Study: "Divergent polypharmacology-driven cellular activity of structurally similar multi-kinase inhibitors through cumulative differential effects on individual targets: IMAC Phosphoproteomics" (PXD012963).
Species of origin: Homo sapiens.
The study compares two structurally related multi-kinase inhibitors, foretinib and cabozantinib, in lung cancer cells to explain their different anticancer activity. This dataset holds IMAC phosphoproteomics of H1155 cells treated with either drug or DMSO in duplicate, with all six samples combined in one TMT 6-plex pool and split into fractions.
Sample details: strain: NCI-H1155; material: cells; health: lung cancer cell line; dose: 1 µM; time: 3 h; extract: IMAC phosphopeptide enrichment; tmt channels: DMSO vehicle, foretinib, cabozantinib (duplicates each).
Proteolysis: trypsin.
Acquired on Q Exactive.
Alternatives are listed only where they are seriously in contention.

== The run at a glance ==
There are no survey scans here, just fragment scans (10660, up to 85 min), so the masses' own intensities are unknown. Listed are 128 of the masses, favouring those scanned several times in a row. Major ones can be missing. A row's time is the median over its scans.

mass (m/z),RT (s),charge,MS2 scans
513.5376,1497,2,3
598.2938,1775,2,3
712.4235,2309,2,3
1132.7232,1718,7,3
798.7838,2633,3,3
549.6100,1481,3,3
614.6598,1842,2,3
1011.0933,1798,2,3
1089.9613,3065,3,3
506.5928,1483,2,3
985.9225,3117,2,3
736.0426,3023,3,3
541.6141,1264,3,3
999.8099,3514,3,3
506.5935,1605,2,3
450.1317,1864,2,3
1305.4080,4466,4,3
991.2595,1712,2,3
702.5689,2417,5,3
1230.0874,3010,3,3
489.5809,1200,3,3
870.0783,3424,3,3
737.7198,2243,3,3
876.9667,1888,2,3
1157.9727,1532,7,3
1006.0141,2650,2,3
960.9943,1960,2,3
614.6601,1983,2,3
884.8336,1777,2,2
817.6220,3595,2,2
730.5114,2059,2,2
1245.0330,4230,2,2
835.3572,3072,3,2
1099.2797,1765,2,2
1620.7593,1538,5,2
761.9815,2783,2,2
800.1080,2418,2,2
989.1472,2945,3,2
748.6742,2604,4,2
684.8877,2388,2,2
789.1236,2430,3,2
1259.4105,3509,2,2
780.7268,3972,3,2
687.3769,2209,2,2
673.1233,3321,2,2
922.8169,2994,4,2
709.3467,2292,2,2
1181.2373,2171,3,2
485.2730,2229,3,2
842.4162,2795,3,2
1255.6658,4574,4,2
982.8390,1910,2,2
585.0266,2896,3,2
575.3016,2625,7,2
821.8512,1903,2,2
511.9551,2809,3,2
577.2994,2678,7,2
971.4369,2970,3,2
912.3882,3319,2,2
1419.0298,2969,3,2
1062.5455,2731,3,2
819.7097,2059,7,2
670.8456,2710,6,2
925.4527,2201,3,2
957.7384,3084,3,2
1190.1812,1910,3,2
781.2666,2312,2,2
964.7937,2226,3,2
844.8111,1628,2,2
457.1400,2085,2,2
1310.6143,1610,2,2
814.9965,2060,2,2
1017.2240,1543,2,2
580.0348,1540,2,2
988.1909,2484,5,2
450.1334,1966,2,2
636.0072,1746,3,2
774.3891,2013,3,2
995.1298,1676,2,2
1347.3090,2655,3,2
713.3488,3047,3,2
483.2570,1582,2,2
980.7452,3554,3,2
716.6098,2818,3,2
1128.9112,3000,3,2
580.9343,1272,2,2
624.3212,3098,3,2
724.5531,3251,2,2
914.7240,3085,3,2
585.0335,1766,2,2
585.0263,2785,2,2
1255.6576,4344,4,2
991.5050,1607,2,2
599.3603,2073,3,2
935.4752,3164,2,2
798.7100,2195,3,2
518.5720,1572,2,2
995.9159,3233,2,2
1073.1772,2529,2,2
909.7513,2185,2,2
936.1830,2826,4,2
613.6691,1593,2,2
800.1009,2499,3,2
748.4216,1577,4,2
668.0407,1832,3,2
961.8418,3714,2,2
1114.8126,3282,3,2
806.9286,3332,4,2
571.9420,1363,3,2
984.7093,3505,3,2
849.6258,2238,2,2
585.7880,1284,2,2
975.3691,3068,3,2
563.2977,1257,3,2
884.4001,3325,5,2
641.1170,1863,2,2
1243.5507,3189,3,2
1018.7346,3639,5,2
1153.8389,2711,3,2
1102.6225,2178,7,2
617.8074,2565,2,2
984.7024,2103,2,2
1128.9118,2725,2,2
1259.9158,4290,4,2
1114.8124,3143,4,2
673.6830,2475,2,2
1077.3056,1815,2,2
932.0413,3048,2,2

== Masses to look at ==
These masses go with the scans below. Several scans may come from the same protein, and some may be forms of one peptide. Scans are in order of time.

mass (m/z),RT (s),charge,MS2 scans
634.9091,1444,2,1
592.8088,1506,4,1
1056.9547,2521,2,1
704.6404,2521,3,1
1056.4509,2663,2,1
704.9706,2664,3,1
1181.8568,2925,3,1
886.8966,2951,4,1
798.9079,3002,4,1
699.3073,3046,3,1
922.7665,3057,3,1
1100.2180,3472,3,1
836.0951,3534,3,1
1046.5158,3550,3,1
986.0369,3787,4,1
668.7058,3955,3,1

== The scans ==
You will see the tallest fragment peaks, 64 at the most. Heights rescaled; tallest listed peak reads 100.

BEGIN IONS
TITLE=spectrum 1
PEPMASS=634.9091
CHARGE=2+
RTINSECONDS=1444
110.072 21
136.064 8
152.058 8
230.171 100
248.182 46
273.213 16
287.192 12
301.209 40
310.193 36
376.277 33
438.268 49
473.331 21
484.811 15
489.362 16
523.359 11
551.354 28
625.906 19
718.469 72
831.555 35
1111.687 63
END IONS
Ranking: {"[TMT6plex]-AHLGTALK[TMT6plex]": "98%"}
From: Small ribosomal subunit protein uS12 (RPS23, P62266)
Explained peaks: 110.072 is imm(H), 230.171 is cleaved tag, 273.213 is a1, 301.209 is b1, 376.277 is y1, 438.268 is b2, 484.811 is y7(2+), 489.362 is y2, 523.359 is a3, 551.354 is b3, 625.906 is prec-H2O(2+), 718.469 is y5, 831.555 is y6

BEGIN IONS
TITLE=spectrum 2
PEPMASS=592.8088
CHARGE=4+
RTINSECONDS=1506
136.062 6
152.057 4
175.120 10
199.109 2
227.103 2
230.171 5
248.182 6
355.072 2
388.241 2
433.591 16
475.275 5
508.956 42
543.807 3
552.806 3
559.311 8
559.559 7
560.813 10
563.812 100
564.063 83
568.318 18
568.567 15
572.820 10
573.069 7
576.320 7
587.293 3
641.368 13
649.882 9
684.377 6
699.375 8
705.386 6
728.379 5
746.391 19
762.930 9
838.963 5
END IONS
Ranking: {"[TMT6plex]-ASSTST[Phospho]PEPTRK[TMT6plex]PWER": "55%", "[TMT6plex]-ASSTS[Phospho]TPEPTRK[TMT6plex]PWER": "35%"}
Too few site-determining ions to place the modification firmly.
From: Protein enabled homolog (ENAH, Q8N8S7)
Explained peaks (first sequence): 175.120 is y1, 230.171 is cleaved tag, 388.241 is b2, 433.591 is y8(3+), 475.275 is b3, 508.956 is y10(3+), 568.318 is prec-H3PO4(4+), 568.567 is prec-H3PO4(4+) M+1, 576.320 is b4, 587.293 is y4, 641.368 is y8-NH3(2+), 649.882 is y8(2+), 746.391 is b6-H3PO4, 762.930 is y10(2+)

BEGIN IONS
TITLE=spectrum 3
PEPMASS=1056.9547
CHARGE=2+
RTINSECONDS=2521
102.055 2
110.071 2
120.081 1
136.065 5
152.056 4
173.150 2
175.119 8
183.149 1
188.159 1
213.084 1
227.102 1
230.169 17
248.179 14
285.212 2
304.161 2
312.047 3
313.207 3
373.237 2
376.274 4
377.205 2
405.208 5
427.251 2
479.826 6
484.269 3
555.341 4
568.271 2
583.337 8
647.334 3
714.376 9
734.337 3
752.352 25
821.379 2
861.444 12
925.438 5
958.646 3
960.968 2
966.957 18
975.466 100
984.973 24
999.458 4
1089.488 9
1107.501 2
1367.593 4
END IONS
Ranking: {"[TMT6plex]-M[Oxidation]NGVMFPGNS[Phospho]PSYTER via the M+1 peak": "98%"}
From: Serine/threonine-protein phosphatase 4 regulatory subunit 2 (PPP4R2, Q9NY27)
Explained peaks: 102.055 is imm(E), 120.081 is imm(F), 175.119 is y1, 230.169 is cleaved tag, 304.161 is y2, 377.205 is b1, 405.208 is y3, 427.251 is b2-CH4SO, 484.269 is b3-CH4SO, 568.271 is y4, 583.337 is b4-CH4SO, 647.334 is b4, 714.376 is b5-CH4SO, 734.337 is y6-H2O, 752.352 is y6, 821.379 is y7-H3PO4, 861.444 is b6-CH4SO, 925.438 is b6, 1089.488 is y10-H3PO4, 1367.593 is y12-H3PO4

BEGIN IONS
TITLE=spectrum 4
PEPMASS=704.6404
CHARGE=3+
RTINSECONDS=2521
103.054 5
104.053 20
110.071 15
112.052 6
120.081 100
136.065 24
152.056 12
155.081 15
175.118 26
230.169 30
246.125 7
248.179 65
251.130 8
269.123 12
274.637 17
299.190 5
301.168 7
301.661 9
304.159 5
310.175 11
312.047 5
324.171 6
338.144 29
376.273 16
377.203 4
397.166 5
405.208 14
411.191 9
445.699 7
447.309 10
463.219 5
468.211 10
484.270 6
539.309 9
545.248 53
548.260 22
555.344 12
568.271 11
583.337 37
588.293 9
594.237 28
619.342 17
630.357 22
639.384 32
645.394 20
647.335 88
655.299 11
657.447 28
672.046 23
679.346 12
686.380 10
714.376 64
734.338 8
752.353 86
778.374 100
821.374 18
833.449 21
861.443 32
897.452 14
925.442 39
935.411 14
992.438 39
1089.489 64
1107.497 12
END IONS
Ranking: {"[TMT6plex]-M[Oxidation]NGVMFPGNS[Phospho]PSYTER": "99%"}
From: Serine/threonine-protein phosphatase 4 regulatory subunit 2 (PPP4R2, Q9NY27)
Explained peaks: 104.053 is imm(M), 120.081 is imm(F), 155.081 is internal PG, 175.118 is y1, 230.169 is cleaved tag, 269.123 is internal PGN, 304.159 is y2, 377.203 is b1, 405.208 is y3, 411.191 is y7-H3PO4(2+), 468.211 is y8-H3PO4(2+), 484.270 is b3-CH4SO, 545.248 is y10-H3PO4(2+), 548.260 is b3, 568.271 is y4, 583.337 is b4-CH4SO, 594.237 is y10(2+), 619.342 is a4, 647.335 is b4, 655.299 is y5, 714.376 is b5-CH4SO, 734.338 is y6-H2O, 752.353 is y6, 778.374 is b5, 821.374 is y7-H3PO4, 861.443 is b6-CH4SO, 897.452 is a6, 925.442 is b6, 935.411 is y8-H3PO4, 992.438 is y9-H3PO4, 1089.489 is y10-H3PO4

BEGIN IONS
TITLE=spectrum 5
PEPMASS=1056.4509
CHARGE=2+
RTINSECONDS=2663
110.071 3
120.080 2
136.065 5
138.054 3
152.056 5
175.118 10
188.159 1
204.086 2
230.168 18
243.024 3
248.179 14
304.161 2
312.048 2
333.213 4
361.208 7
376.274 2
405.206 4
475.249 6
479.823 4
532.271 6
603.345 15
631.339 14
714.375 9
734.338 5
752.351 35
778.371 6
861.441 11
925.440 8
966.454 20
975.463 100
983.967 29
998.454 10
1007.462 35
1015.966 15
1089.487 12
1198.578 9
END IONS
Same neutral mass as scan 4, at another charge, but 2 min later. A modification may sit on another residue here, which would move the fragments between the two sites. Recurring here: that scan's b5, b6, y1, y2, y3 and y6.
Ranking: {"[TMT6plex]-MNGVM[Oxidation]FPGNS[Phospho]PSYTER": "98%"}
From: Serine/threonine-protein phosphatase 4 regulatory subunit 2 (PPP4R2, Q9NY27)
Explained peaks: 120.080 is imm(F), 175.118 is y1, 230.168 is cleaved tag, 304.161 is y2, 333.213 is a1, 361.208 is b1, 405.206 is y3, 475.249 is b2, 532.271 is b3, 603.345 is a4, 631.339 is b4, 714.375 is b5-CH4SO, 734.338 is y6-H2O, 752.351 is y6, 778.371 is b5, 861.441 is b6-CH4SO, 925.440 is b6, 1007.462 is prec-H3PO4(2+), 1089.487 is y10-H3PO4

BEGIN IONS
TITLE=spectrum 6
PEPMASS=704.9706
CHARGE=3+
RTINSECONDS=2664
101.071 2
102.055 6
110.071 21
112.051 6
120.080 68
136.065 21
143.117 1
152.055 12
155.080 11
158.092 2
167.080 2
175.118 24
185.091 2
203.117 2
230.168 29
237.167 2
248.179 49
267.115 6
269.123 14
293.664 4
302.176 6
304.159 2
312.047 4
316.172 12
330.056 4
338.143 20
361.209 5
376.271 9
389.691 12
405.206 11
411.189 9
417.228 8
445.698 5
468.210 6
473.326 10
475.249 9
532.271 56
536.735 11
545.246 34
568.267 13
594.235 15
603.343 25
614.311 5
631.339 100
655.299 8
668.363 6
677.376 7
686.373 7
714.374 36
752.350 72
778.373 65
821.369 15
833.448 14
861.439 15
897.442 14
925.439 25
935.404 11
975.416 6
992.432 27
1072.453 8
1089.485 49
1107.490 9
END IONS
Ranking: {"[TMT6plex]-MNGVM[Oxidation]FPGNS[Phospho]PSYTER via the M+1 peak": "99%"}
From: Serine/threonine-protein phosphatase 4 regulatory subunit 2 (PPP4R2, Q9NY27)
Explained peaks: 102.055 is imm(E), 120.080 is imm(F), 155.080 is internal PG, 158.092 is y1-NH3, 167.080 is internal PS-H2O, 175.118 is y1, 185.091 is internal PS, 230.168 is cleaved tag, 269.123 is internal PGN, 304.159 is y2, 361.209 is b1, 405.206 is y3, 411.189 is y7-H3PO4(2+), 468.210 is y8-H3PO4(2+), 475.249 is b2, 532.271 is b3, 545.246 is y10-H3PO4(2+), 568.267 is y4, 594.235 is y10(2+), 603.343 is a4, 614.311 is b4-NH3, 631.339 is b4, 655.299 is y5, 714.374 is b5-CH4SO, 752.350 is y6, 778.373 is b5, 821.369 is y7-H3PO4, 861.439 is b6-CH4SO, 897.442 is a6, 925.439 is b6, 992.432 is y9-H3PO4, 1089.485 is y10-H3PO4

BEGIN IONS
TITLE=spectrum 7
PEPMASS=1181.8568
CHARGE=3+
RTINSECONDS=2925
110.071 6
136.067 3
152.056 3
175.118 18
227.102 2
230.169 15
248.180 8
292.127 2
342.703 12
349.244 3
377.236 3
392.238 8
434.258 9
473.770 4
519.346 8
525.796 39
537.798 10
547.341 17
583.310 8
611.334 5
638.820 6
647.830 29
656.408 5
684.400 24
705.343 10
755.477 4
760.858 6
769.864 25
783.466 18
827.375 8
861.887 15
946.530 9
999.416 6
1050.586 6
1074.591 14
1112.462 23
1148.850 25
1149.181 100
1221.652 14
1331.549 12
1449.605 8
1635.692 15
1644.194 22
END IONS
Ranking: {"[+229.1629]-FGIHVYQFPEC[+58.0055]DS[+79.9663]DEDEDFK[+229.1629]QQDR": "90%"}
From: Septin-5 (SEPTIN5, Q99719)
Explained peaks: 110.071 is imm(H), 175.118 is y1, 227.102 is internal PE, 230.169 is cleaved tag, 292.127 is internal YQ, 342.703 is b4(2+), 349.244 is a1, 377.236 is b1, 392.238 is b5(2+), 434.258 is b2, 473.770 is b6(2+), 519.346 is a3, 525.796 is y6(2+), 537.798 is b7(2+), 547.341 is b3, 583.310 is y7(2+), 611.334 is b8(2+), 638.820 is y8-H2O(2+), 647.830 is y8(2+), 656.408 is a4, 684.400 is b4, 705.343 is y9(2+), 755.477 is a5, 760.858 is y10-H2O(2+), 769.864 is y10(2+), 783.466 is b5, 827.375 is y11(2+), 861.887 is y12-H3PO4(2+), 946.530 is b6, 1050.586 is y6, 1074.591 is b7, 1149.181 is prec-H3PO4(3+), 1221.652 is b8

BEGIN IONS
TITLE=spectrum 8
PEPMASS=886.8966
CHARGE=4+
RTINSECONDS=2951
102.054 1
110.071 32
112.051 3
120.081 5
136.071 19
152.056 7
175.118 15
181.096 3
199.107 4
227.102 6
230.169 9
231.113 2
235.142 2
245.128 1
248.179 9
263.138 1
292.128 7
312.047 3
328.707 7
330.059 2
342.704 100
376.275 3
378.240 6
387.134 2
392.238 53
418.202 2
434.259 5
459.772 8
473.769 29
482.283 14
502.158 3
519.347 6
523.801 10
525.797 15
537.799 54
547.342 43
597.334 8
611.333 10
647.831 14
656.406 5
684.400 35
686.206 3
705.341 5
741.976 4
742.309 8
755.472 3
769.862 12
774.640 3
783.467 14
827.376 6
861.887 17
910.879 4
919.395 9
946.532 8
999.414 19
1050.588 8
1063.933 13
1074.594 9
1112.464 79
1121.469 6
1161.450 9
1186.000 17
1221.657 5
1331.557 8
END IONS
Ranking: {"[+229.1629]-FGIHVYQFPEC[+58.0055]DS[+79.9663]DEDEDFK[+229.1629]QQDR via the M+1 peak": "90%"}
From: Septin-5 (SEPTIN5, Q99719)
Explained peaks: 102.054 is imm(E), 110.071 is imm(H), 120.081 is imm(F), 175.118 is y1, 199.107 is internal PE-CO, 227.102 is internal PE, 230.169 is cleaved tag, 235.142 is internal VY-CO, 245.128 is internal FP, 263.138 is internal VY, 292.128 is internal YQ, 342.704 is b4(2+), 392.238 is b5(2+), 418.202 is y3, 434.259 is b2, 473.769 is b6(2+), 519.347 is a3, 525.797 is y6(2+), 537.799 is b7(2+), 547.342 is b3, 611.333 is b8(2+), 647.831 is y8(2+), 656.406 is a4, 684.400 is b4, 705.341 is y9(2+), 755.472 is a5, 769.862 is y10(2+), 783.467 is b5, 827.376 is y11(2+), 861.887 is y12-H3PO4(2+), 910.879 is y12(2+), 919.395 is y13-H3PO4(2+), 946.532 is b6, 1050.588 is y6, 1074.594 is b7, 1221.657 is b8

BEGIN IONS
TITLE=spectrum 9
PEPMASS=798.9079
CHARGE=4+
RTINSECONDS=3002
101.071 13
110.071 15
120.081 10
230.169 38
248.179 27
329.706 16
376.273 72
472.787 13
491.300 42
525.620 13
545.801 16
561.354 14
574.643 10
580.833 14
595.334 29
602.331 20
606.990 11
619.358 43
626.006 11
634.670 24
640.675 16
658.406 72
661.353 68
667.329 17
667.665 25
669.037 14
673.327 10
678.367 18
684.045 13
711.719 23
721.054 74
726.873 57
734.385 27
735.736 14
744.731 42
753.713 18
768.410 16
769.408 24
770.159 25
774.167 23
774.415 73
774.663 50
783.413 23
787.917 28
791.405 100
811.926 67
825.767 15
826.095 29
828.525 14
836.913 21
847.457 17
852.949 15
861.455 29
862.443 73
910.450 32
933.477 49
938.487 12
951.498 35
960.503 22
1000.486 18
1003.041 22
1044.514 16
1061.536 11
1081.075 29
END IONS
Ranking: {"[TMT6plex]-AS[Phospho]SLLSRFSREEFPTLQAAGDQDK[TMT6plex] via the M+1 peak": "40%", "[TMT6plex]-ASS[Phospho]LLSRFSREEFPTLQAAGDQDK[TMT6plex] via the M+1 peak": "30%", "[TMT6plex]-ASSLLSRFS[Phospho]REEFPTLQAAGDQDK[TMT6plex] via the M+1 peak": "25%"}
Too few site-determining ions to place the modification firmly.
From: Protein PRRC2A (PRRC2A, P48634)
Explained peaks (first sequence): 101.071 is imm(Q), 120.081 is imm(F), 230.169 is cleaved tag, 376.273 is y1, 491.300 is y2, 580.833 is b9-H3PO4(2+), 602.331 is y3-NH3, 619.358 is y3, 673.327 is b15(3+), 734.385 is y4, 753.713 is b17(3+), 774.167 is prec-H3PO4(4+), 774.415 is prec-H3PO4(4+) M+1, 774.663 is prec-H3PO4(4+) M+2, 787.917 is b12-H3PO4(2+), 791.405 is y5, 836.913 is b12(2+), 861.455 is b13-H3PO4(2+), 862.443 is y6, 910.450 is b13(2+), 933.477 is y7, 960.503 is b15-H3PO4(2+), 1000.486 is b15-H2O(2+), 1044.514 is y8-NH3, 1061.536 is y8, 1081.075 is b17-H3PO4(2+)

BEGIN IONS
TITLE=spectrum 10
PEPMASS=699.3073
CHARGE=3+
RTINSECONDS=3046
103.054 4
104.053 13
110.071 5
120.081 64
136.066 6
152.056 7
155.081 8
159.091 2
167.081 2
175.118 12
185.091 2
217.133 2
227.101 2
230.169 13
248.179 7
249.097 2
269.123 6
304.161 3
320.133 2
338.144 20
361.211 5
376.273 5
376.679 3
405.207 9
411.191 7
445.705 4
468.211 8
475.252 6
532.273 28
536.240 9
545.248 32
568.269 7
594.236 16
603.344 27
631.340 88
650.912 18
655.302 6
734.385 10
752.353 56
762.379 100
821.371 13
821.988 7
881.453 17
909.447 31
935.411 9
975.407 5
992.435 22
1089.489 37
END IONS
Against scan 5, the neutral mass is about 15.99 Da lighter. Recurring here: scan 5's b1, b2, b3, b4, y1, y2, y3 and y6. Moved by the same mass: that scan's b5 to 762.379, b6 to 909.447.
Ranking: {"[TMT6plex]-MNGVMFPGNS[Phospho]PSYTER": "99%"}
From: Serine/threonine-protein phosphatase 4 regulatory subunit 2 (PPP4R2, Q9NY27)
Explained peaks: 104.053 is imm(M), 120.081 is imm(F), 155.081 is internal PG, 167.081 is internal PS-H2O, 175.118 is y1, 185.091 is internal PS, 230.169 is cleaved tag, 269.123 is internal PGN, 304.161 is y2, 361.211 is b1, 376.679 is y6(2+), 405.207 is y3, 411.191 is y7-H3PO4(2+), 468.211 is y8-H3PO4(2+), 475.252 is b2, 532.273 is b3, 545.248 is y10-H3PO4(2+), 568.269 is y4, 594.236 is y10(2+), 603.344 is a4, 631.340 is b4, 655.302 is y5, 734.385 is a5, 752.353 is y6, 762.379 is b5, 821.371 is y7-H3PO4, 881.453 is a6, 909.447 is b6, 935.411 is y8-H3PO4, 992.435 is y9-H3PO4, 1089.489 is y10-H3PO4

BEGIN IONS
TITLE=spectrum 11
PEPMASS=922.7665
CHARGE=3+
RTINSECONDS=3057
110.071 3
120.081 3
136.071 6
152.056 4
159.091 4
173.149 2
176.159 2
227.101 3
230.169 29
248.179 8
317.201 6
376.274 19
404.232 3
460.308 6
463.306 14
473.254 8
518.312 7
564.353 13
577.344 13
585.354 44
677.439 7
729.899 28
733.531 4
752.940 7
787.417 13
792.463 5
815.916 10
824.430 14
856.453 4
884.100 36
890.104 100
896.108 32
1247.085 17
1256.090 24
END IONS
Ranking: {"[TMT6plex]-SSS[Phospho]FSSWDDSSDSYWK[TMT6plex]K[TMT6plex]": "50%", "[TMT6plex]-SSSFS[Phospho]SWDDSSDSYWK[TMT6plex]K[TMT6plex]": "30%", "[TMT6plex]-SSSFSS[Phospho]WDDSSDSYWK[TMT6plex]K[TMT6plex]": "20%"}
Too few site-determining ions to place the modification firmly.
From: ADP-ribosylation factor GTPase-activating protein 3 (ARFGAP3, Q9NP61)
Explained peaks (first sequence): 120.081 is imm(F), 159.091 is imm(W), 230.169 is cleaved tag, 317.201 is b1, 376.274 is y1, 404.232 is b2, 460.308 is y3(2+), 473.254 is b3-H3PO4, 585.354 is y5(2+), 729.899 is y8(2+), 733.531 is y2, 787.417 is y9(2+), 890.104 is prec-H3PO4(3+)

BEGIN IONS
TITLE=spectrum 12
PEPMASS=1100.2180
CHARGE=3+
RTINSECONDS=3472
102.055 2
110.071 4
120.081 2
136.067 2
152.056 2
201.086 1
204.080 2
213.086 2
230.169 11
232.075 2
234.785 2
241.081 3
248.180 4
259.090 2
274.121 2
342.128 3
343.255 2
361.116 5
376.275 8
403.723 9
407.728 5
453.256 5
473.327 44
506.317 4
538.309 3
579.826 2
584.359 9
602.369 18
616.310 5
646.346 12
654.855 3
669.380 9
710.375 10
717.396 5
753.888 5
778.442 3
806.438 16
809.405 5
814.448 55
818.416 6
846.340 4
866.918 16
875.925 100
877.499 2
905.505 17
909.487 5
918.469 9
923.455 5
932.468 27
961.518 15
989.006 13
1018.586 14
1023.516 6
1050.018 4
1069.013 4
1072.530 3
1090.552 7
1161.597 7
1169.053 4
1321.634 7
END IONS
Ranking: {"[+229.1629]-LYYHVLGTDQSEDILC[+58.0055]AEFPDEPK[+229.1629]": "90%"}
From: Prolyl endopeptidase (PREP, P48147)
Explained peaks: 102.055 is imm(E), 110.071 is imm(H), 120.081 is imm(F), 201.086 is internal AE, 213.086 is internal PD, 230.169 is cleaved tag, 342.128 is internal PDE, 343.255 is b1, 376.275 is y1, 403.723 is b4(2+), 407.728 is y5(2+), 453.256 is b5(2+), 473.327 is y2, 506.317 is b2, 538.309 is b7(2+), 579.826 is b8-H2O(2+), 584.359 is y3-H2O, 602.369 is y3, 646.346 is b9(2+), 669.380 is b3, 710.375 is b10(2+), 717.396 is y4, 753.888 is b11(2+), 778.442 is a4, 806.438 is b4, 809.405 is b12-H2O(2+), 814.448 is y5, 818.416 is b12(2+), 866.918 is b13-H2O(2+), 875.925 is b13(2+), 905.505 is b5, 923.455 is b14-H2O(2+), 932.468 is b14(2+), 961.518 is y6, 989.006 is b15(2+), 1018.586 is b6, 1090.552 is y7, 1161.597 is y8

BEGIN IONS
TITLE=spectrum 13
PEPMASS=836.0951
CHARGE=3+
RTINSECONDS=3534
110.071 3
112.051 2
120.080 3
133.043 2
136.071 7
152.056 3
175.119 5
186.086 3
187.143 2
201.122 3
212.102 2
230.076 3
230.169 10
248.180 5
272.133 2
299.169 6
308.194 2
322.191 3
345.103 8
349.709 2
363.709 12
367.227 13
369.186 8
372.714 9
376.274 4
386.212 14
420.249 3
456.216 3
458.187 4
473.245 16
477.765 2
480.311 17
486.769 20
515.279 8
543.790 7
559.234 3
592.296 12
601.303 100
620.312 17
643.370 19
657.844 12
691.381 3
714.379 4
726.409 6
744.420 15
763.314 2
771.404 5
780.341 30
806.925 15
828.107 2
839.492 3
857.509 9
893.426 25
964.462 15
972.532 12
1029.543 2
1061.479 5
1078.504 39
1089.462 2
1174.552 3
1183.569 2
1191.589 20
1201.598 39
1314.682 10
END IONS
Ranking: {"[+229.1629]-HLYTLDGGDIINALC[+58.0055]FSPNR": "90%"}
From: Small ribosomal subunit protein RACK1 (RACK1, P63244)
Explained peaks: 110.071 is imm(H), 120.080 is imm(F), 175.119 is y1, 186.086 is internal NA, 212.102 is internal PN, 230.076 is internal DGG, 230.169 is cleaved tag, 272.133 is y2-NH3, 299.169 is internal INA, 322.191 is b3(2+), 345.103 is internal DGGD, 363.709 is b4-H2O(2+), 367.227 is b1, 369.186 is y3-NH3, 372.714 is b4(2+), 386.212 is y3, 420.249 is b5-H2O(2+), 456.216 is y4-NH3, 473.245 is y4, 477.765 is b6-H2O(2+), 480.311 is b2, 486.769 is b6(2+), 515.279 is b7(2+), 543.790 is b8(2+), 592.296 is b9-H2O(2+), 601.303 is b9(2+), 620.312 is y5, 643.370 is b3, 657.844 is b10(2+), 714.379 is b11(2+), 726.409 is b4-H2O, 744.420 is b4, 763.314 is y6-H2O, 771.404 is b12(2+), 806.925 is b13(2+), 839.492 is b5-H2O, 857.509 is b5, 972.532 is b6, 1029.543 is b7, 1061.479 is y9-H2O, 1174.552 is y10-H2O, 1201.598 is b9, 1314.682 is b10

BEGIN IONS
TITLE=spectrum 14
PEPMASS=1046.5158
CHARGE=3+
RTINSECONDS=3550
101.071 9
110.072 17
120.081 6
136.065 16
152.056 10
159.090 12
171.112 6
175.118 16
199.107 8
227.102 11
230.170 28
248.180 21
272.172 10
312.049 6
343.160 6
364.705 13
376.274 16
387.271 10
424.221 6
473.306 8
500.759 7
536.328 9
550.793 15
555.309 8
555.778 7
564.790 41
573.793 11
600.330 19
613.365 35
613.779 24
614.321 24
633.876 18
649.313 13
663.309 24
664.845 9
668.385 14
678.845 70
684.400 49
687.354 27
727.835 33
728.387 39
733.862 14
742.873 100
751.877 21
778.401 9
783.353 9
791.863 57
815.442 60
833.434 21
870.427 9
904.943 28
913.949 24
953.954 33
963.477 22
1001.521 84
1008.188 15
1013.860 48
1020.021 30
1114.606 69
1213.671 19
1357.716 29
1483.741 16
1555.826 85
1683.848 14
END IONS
Ranking: {"[TMT6plex]-SRWS[Phospho]GSQQVEQPTGSVLWMAPEVIR": "80%", "[TMT6plex]-S[Phospho]RWSGSQQVEQPTGSVLWMAPEVIR": "15%"}
Too few site-determining ions to place the modification firmly.
From: RAF proto-oncogene serine/threonine-protein kinase (RAF1, P04049)
Explained peaks (first sequence): 101.071 is imm(Q), 159.090 is imm(W), 171.112 is internal PT-CO, 175.118 is y1, 199.107 is internal PT, 227.102 is internal PE, 230.170 is cleaved tag, 343.160 is internal PTGS, 364.705 is b4-H3PO4(2+), 387.271 is y3, 473.306 is b2, 500.759 is b7-H3PO4(2+), 555.309 is internal PTGSVL, 564.790 is b8-H3PO4(2+), 613.365 is y5, 613.779 is b8(2+), 614.321 is b9-H3PO4(2+), 663.309 is b9(2+), 678.845 is b10-H3PO4(2+), 684.400 is y6, 727.835 is b10(2+), 742.873 is b11-H3PO4(2+), 783.353 is b11-NH3(2+), 791.863 is b11(2+), 815.442 is y7, 833.434 is y15-H2O(2+), 870.427 is b14-H3PO4(2+), 913.949 is b15-H3PO4(2+), 963.477 is b16-H3PO4(2+), 1001.521 is y8, 1013.860 is prec-H3PO4(3+), 1020.021 is b17-H3PO4(2+), 1114.606 is y9, 1213.671 is y10, 1357.716 is y12, 1555.826 is y14

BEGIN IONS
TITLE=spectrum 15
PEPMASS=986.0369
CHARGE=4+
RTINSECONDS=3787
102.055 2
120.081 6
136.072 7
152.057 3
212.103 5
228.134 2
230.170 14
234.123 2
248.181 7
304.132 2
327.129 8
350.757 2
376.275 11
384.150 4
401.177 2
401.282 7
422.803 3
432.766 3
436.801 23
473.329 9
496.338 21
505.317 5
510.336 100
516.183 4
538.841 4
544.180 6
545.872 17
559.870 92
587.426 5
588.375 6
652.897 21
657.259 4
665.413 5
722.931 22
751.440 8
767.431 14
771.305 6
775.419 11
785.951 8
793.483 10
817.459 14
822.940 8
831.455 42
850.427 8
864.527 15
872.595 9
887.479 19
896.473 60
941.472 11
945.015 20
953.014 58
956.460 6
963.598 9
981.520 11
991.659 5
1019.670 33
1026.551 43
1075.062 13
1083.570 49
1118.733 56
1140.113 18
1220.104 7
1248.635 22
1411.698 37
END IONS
Ranking: {"[+229.1629]-K[+229.1629]ITAFVPNDGC[+58.0055]LNFIEENDEVLVAGFGRK[+229.1629]": "90%"}
From: Small ribosomal subunit protein uS12 (RPS23, P62266)
Explained peaks: 102.055 is imm(E), 120.081 is imm(F), 212.103 is internal PN, 228.134 is internal LN, 230.170 is cleaved tag, 327.129 is internal PND, 350.757 is b2(2+), 376.275 is y1, 384.150 is internal PNDG, 401.282 is b3(2+), 432.766 is y6(2+), 436.801 is b4(2+), 510.336 is b5(2+), 538.841 is y8(2+), 559.870 is b6(2+), 587.426 is b1, 588.375 is y9(2+), 652.897 is y10(2+), 665.413 is b8(2+), 722.931 is b9(2+), 751.440 is b10(2+), 767.431 is y12(2+), 793.483 is y5, 822.940 is b11-H2O(2+), 864.527 is y6, 872.595 is b4, 896.473 is y14(2+), 953.014 is y15(2+), 963.598 is y7, 981.520 is prec-H2O(4+), 1019.670 is b5, 1026.551 is y16(2+), 1075.062 is y17-NH3(2+), 1083.570 is y17(2+), 1118.733 is b6, 1140.113 is b16(2+)

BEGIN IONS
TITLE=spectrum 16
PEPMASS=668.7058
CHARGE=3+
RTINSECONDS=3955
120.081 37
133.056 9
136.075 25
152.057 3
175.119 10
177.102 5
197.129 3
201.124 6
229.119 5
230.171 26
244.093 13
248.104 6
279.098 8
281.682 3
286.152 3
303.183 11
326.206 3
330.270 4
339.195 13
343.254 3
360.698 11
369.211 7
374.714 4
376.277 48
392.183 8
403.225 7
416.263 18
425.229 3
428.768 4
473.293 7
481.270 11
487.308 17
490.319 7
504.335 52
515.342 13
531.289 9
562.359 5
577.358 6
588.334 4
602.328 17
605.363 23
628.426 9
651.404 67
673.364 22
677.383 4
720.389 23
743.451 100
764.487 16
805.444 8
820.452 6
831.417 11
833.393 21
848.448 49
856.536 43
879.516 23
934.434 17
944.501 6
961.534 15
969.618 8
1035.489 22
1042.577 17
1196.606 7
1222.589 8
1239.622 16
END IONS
Ranking: {"[TMT6plex]-VNAYLIHDTADWK[TMT6plex]": "65%"}
From: Non-lysosomal glucosylceramidase (GBA2, Q9HCG7), if the peptide is right
Explained peaks: 136.075 is imm(Y), 230.171 is cleaved tag, 281.682 is y2(2+), 339.195 is y3(2+), 374.714 is y4(2+), 376.277 is y1, 562.359 is y2, 677.383 is b4

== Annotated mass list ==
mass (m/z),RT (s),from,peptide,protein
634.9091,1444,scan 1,[TMT6plex]-AHLGTALK[TMT6plex],RPS23
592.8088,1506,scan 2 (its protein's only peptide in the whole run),[TMT6plex]-ASSTST[Phospho]PEPTRK[TMT6plex]PWER (site uncertain),ENAH (rests on one peptide)
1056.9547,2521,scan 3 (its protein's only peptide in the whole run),[TMT6plex]-M[Oxidation]NGVMFPGNS[Phospho]PSYTER via the M+1 peak,PPP4R2 (rests on one peptide)
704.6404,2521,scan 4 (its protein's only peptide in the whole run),[TMT6plex]-M[Oxidation]NGVMFPGNS[Phospho]PSYTER,PPP4R2 (rests on one peptide)
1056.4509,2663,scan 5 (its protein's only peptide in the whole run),[TMT6plex]-MNGVM[Oxidation]FPGNS[Phospho]PSYTER,PPP4R2 (rests on one peptide)
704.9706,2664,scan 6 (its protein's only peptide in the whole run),[TMT6plex]-MNGVM[Oxidation]FPGNS[Phospho]PSYTER via the M+1 peak,PPP4R2 (rests on one peptide)
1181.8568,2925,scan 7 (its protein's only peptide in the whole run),[+229.1629]-FGIHVYQFPEC[+58.0055]DS[+79.9663]DEDEDFK[+229.1629]QQDR,SEPTIN5 (rests on one peptide)
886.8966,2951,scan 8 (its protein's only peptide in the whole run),[+229.1629]-FGIHVYQFPEC[+58.0055]DS[+79.9663]DEDEDFK[+229.1629]QQDR via the M+1 peak,SEPTIN5 (rests on one peptide)
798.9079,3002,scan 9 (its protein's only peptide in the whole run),[TMT6plex]-AS[Phospho]SLLSRFSREEFPTLQAAGDQDK[TMT6plex] via the M+1 peak (site uncertain),PRRC2A (rests on one peptide)
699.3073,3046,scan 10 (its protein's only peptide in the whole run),[TMT6plex]-MNGVMFPGNS[Phospho]PSYTER,PPP4R2 (rests on one peptide)
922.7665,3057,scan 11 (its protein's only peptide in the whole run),[TMT6plex]-SSS[Phospho]FSSWDDSSDSYWK[TMT6plex]K[TMT6plex] (site uncertain),ARFGAP3 (rests on one peptide)
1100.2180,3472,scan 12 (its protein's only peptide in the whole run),[+229.1629]-LYYHVLGTDQSEDILC[+58.0055]AEFPDEPK[+229.1629],PREP (rests on one peptide)
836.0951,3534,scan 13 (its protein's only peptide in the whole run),[+229.1629]-HLYTLDGGDIINALC[+58.0055]FSPNR,RACK1 (rests on one peptide)
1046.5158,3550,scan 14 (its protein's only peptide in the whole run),[TMT6plex]-SRWS[Phospho]GSQQVEQPTGSVLWMAPEVIR (site uncertain),RAF1 (rests on one peptide)
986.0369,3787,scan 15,[+229.1629]-K[+229.1629]ITAFVPNDGC[+58.0055]LNFIEENDEVLVAGFGRK[+229.1629],RPS23
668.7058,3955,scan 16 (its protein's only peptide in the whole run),[TMT6plex]-VNAYLIHDTADWK[TMT6plex] (uncertain),"GBA2, if the peptide is right (rests on one peptide)"

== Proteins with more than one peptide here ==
- Scans 1 and 15: 2 peptides of Small ribosomal subunit protein uS12 (RPS23, P62266). These scans cover residues 30-37 and 80-108 of its 143 residues.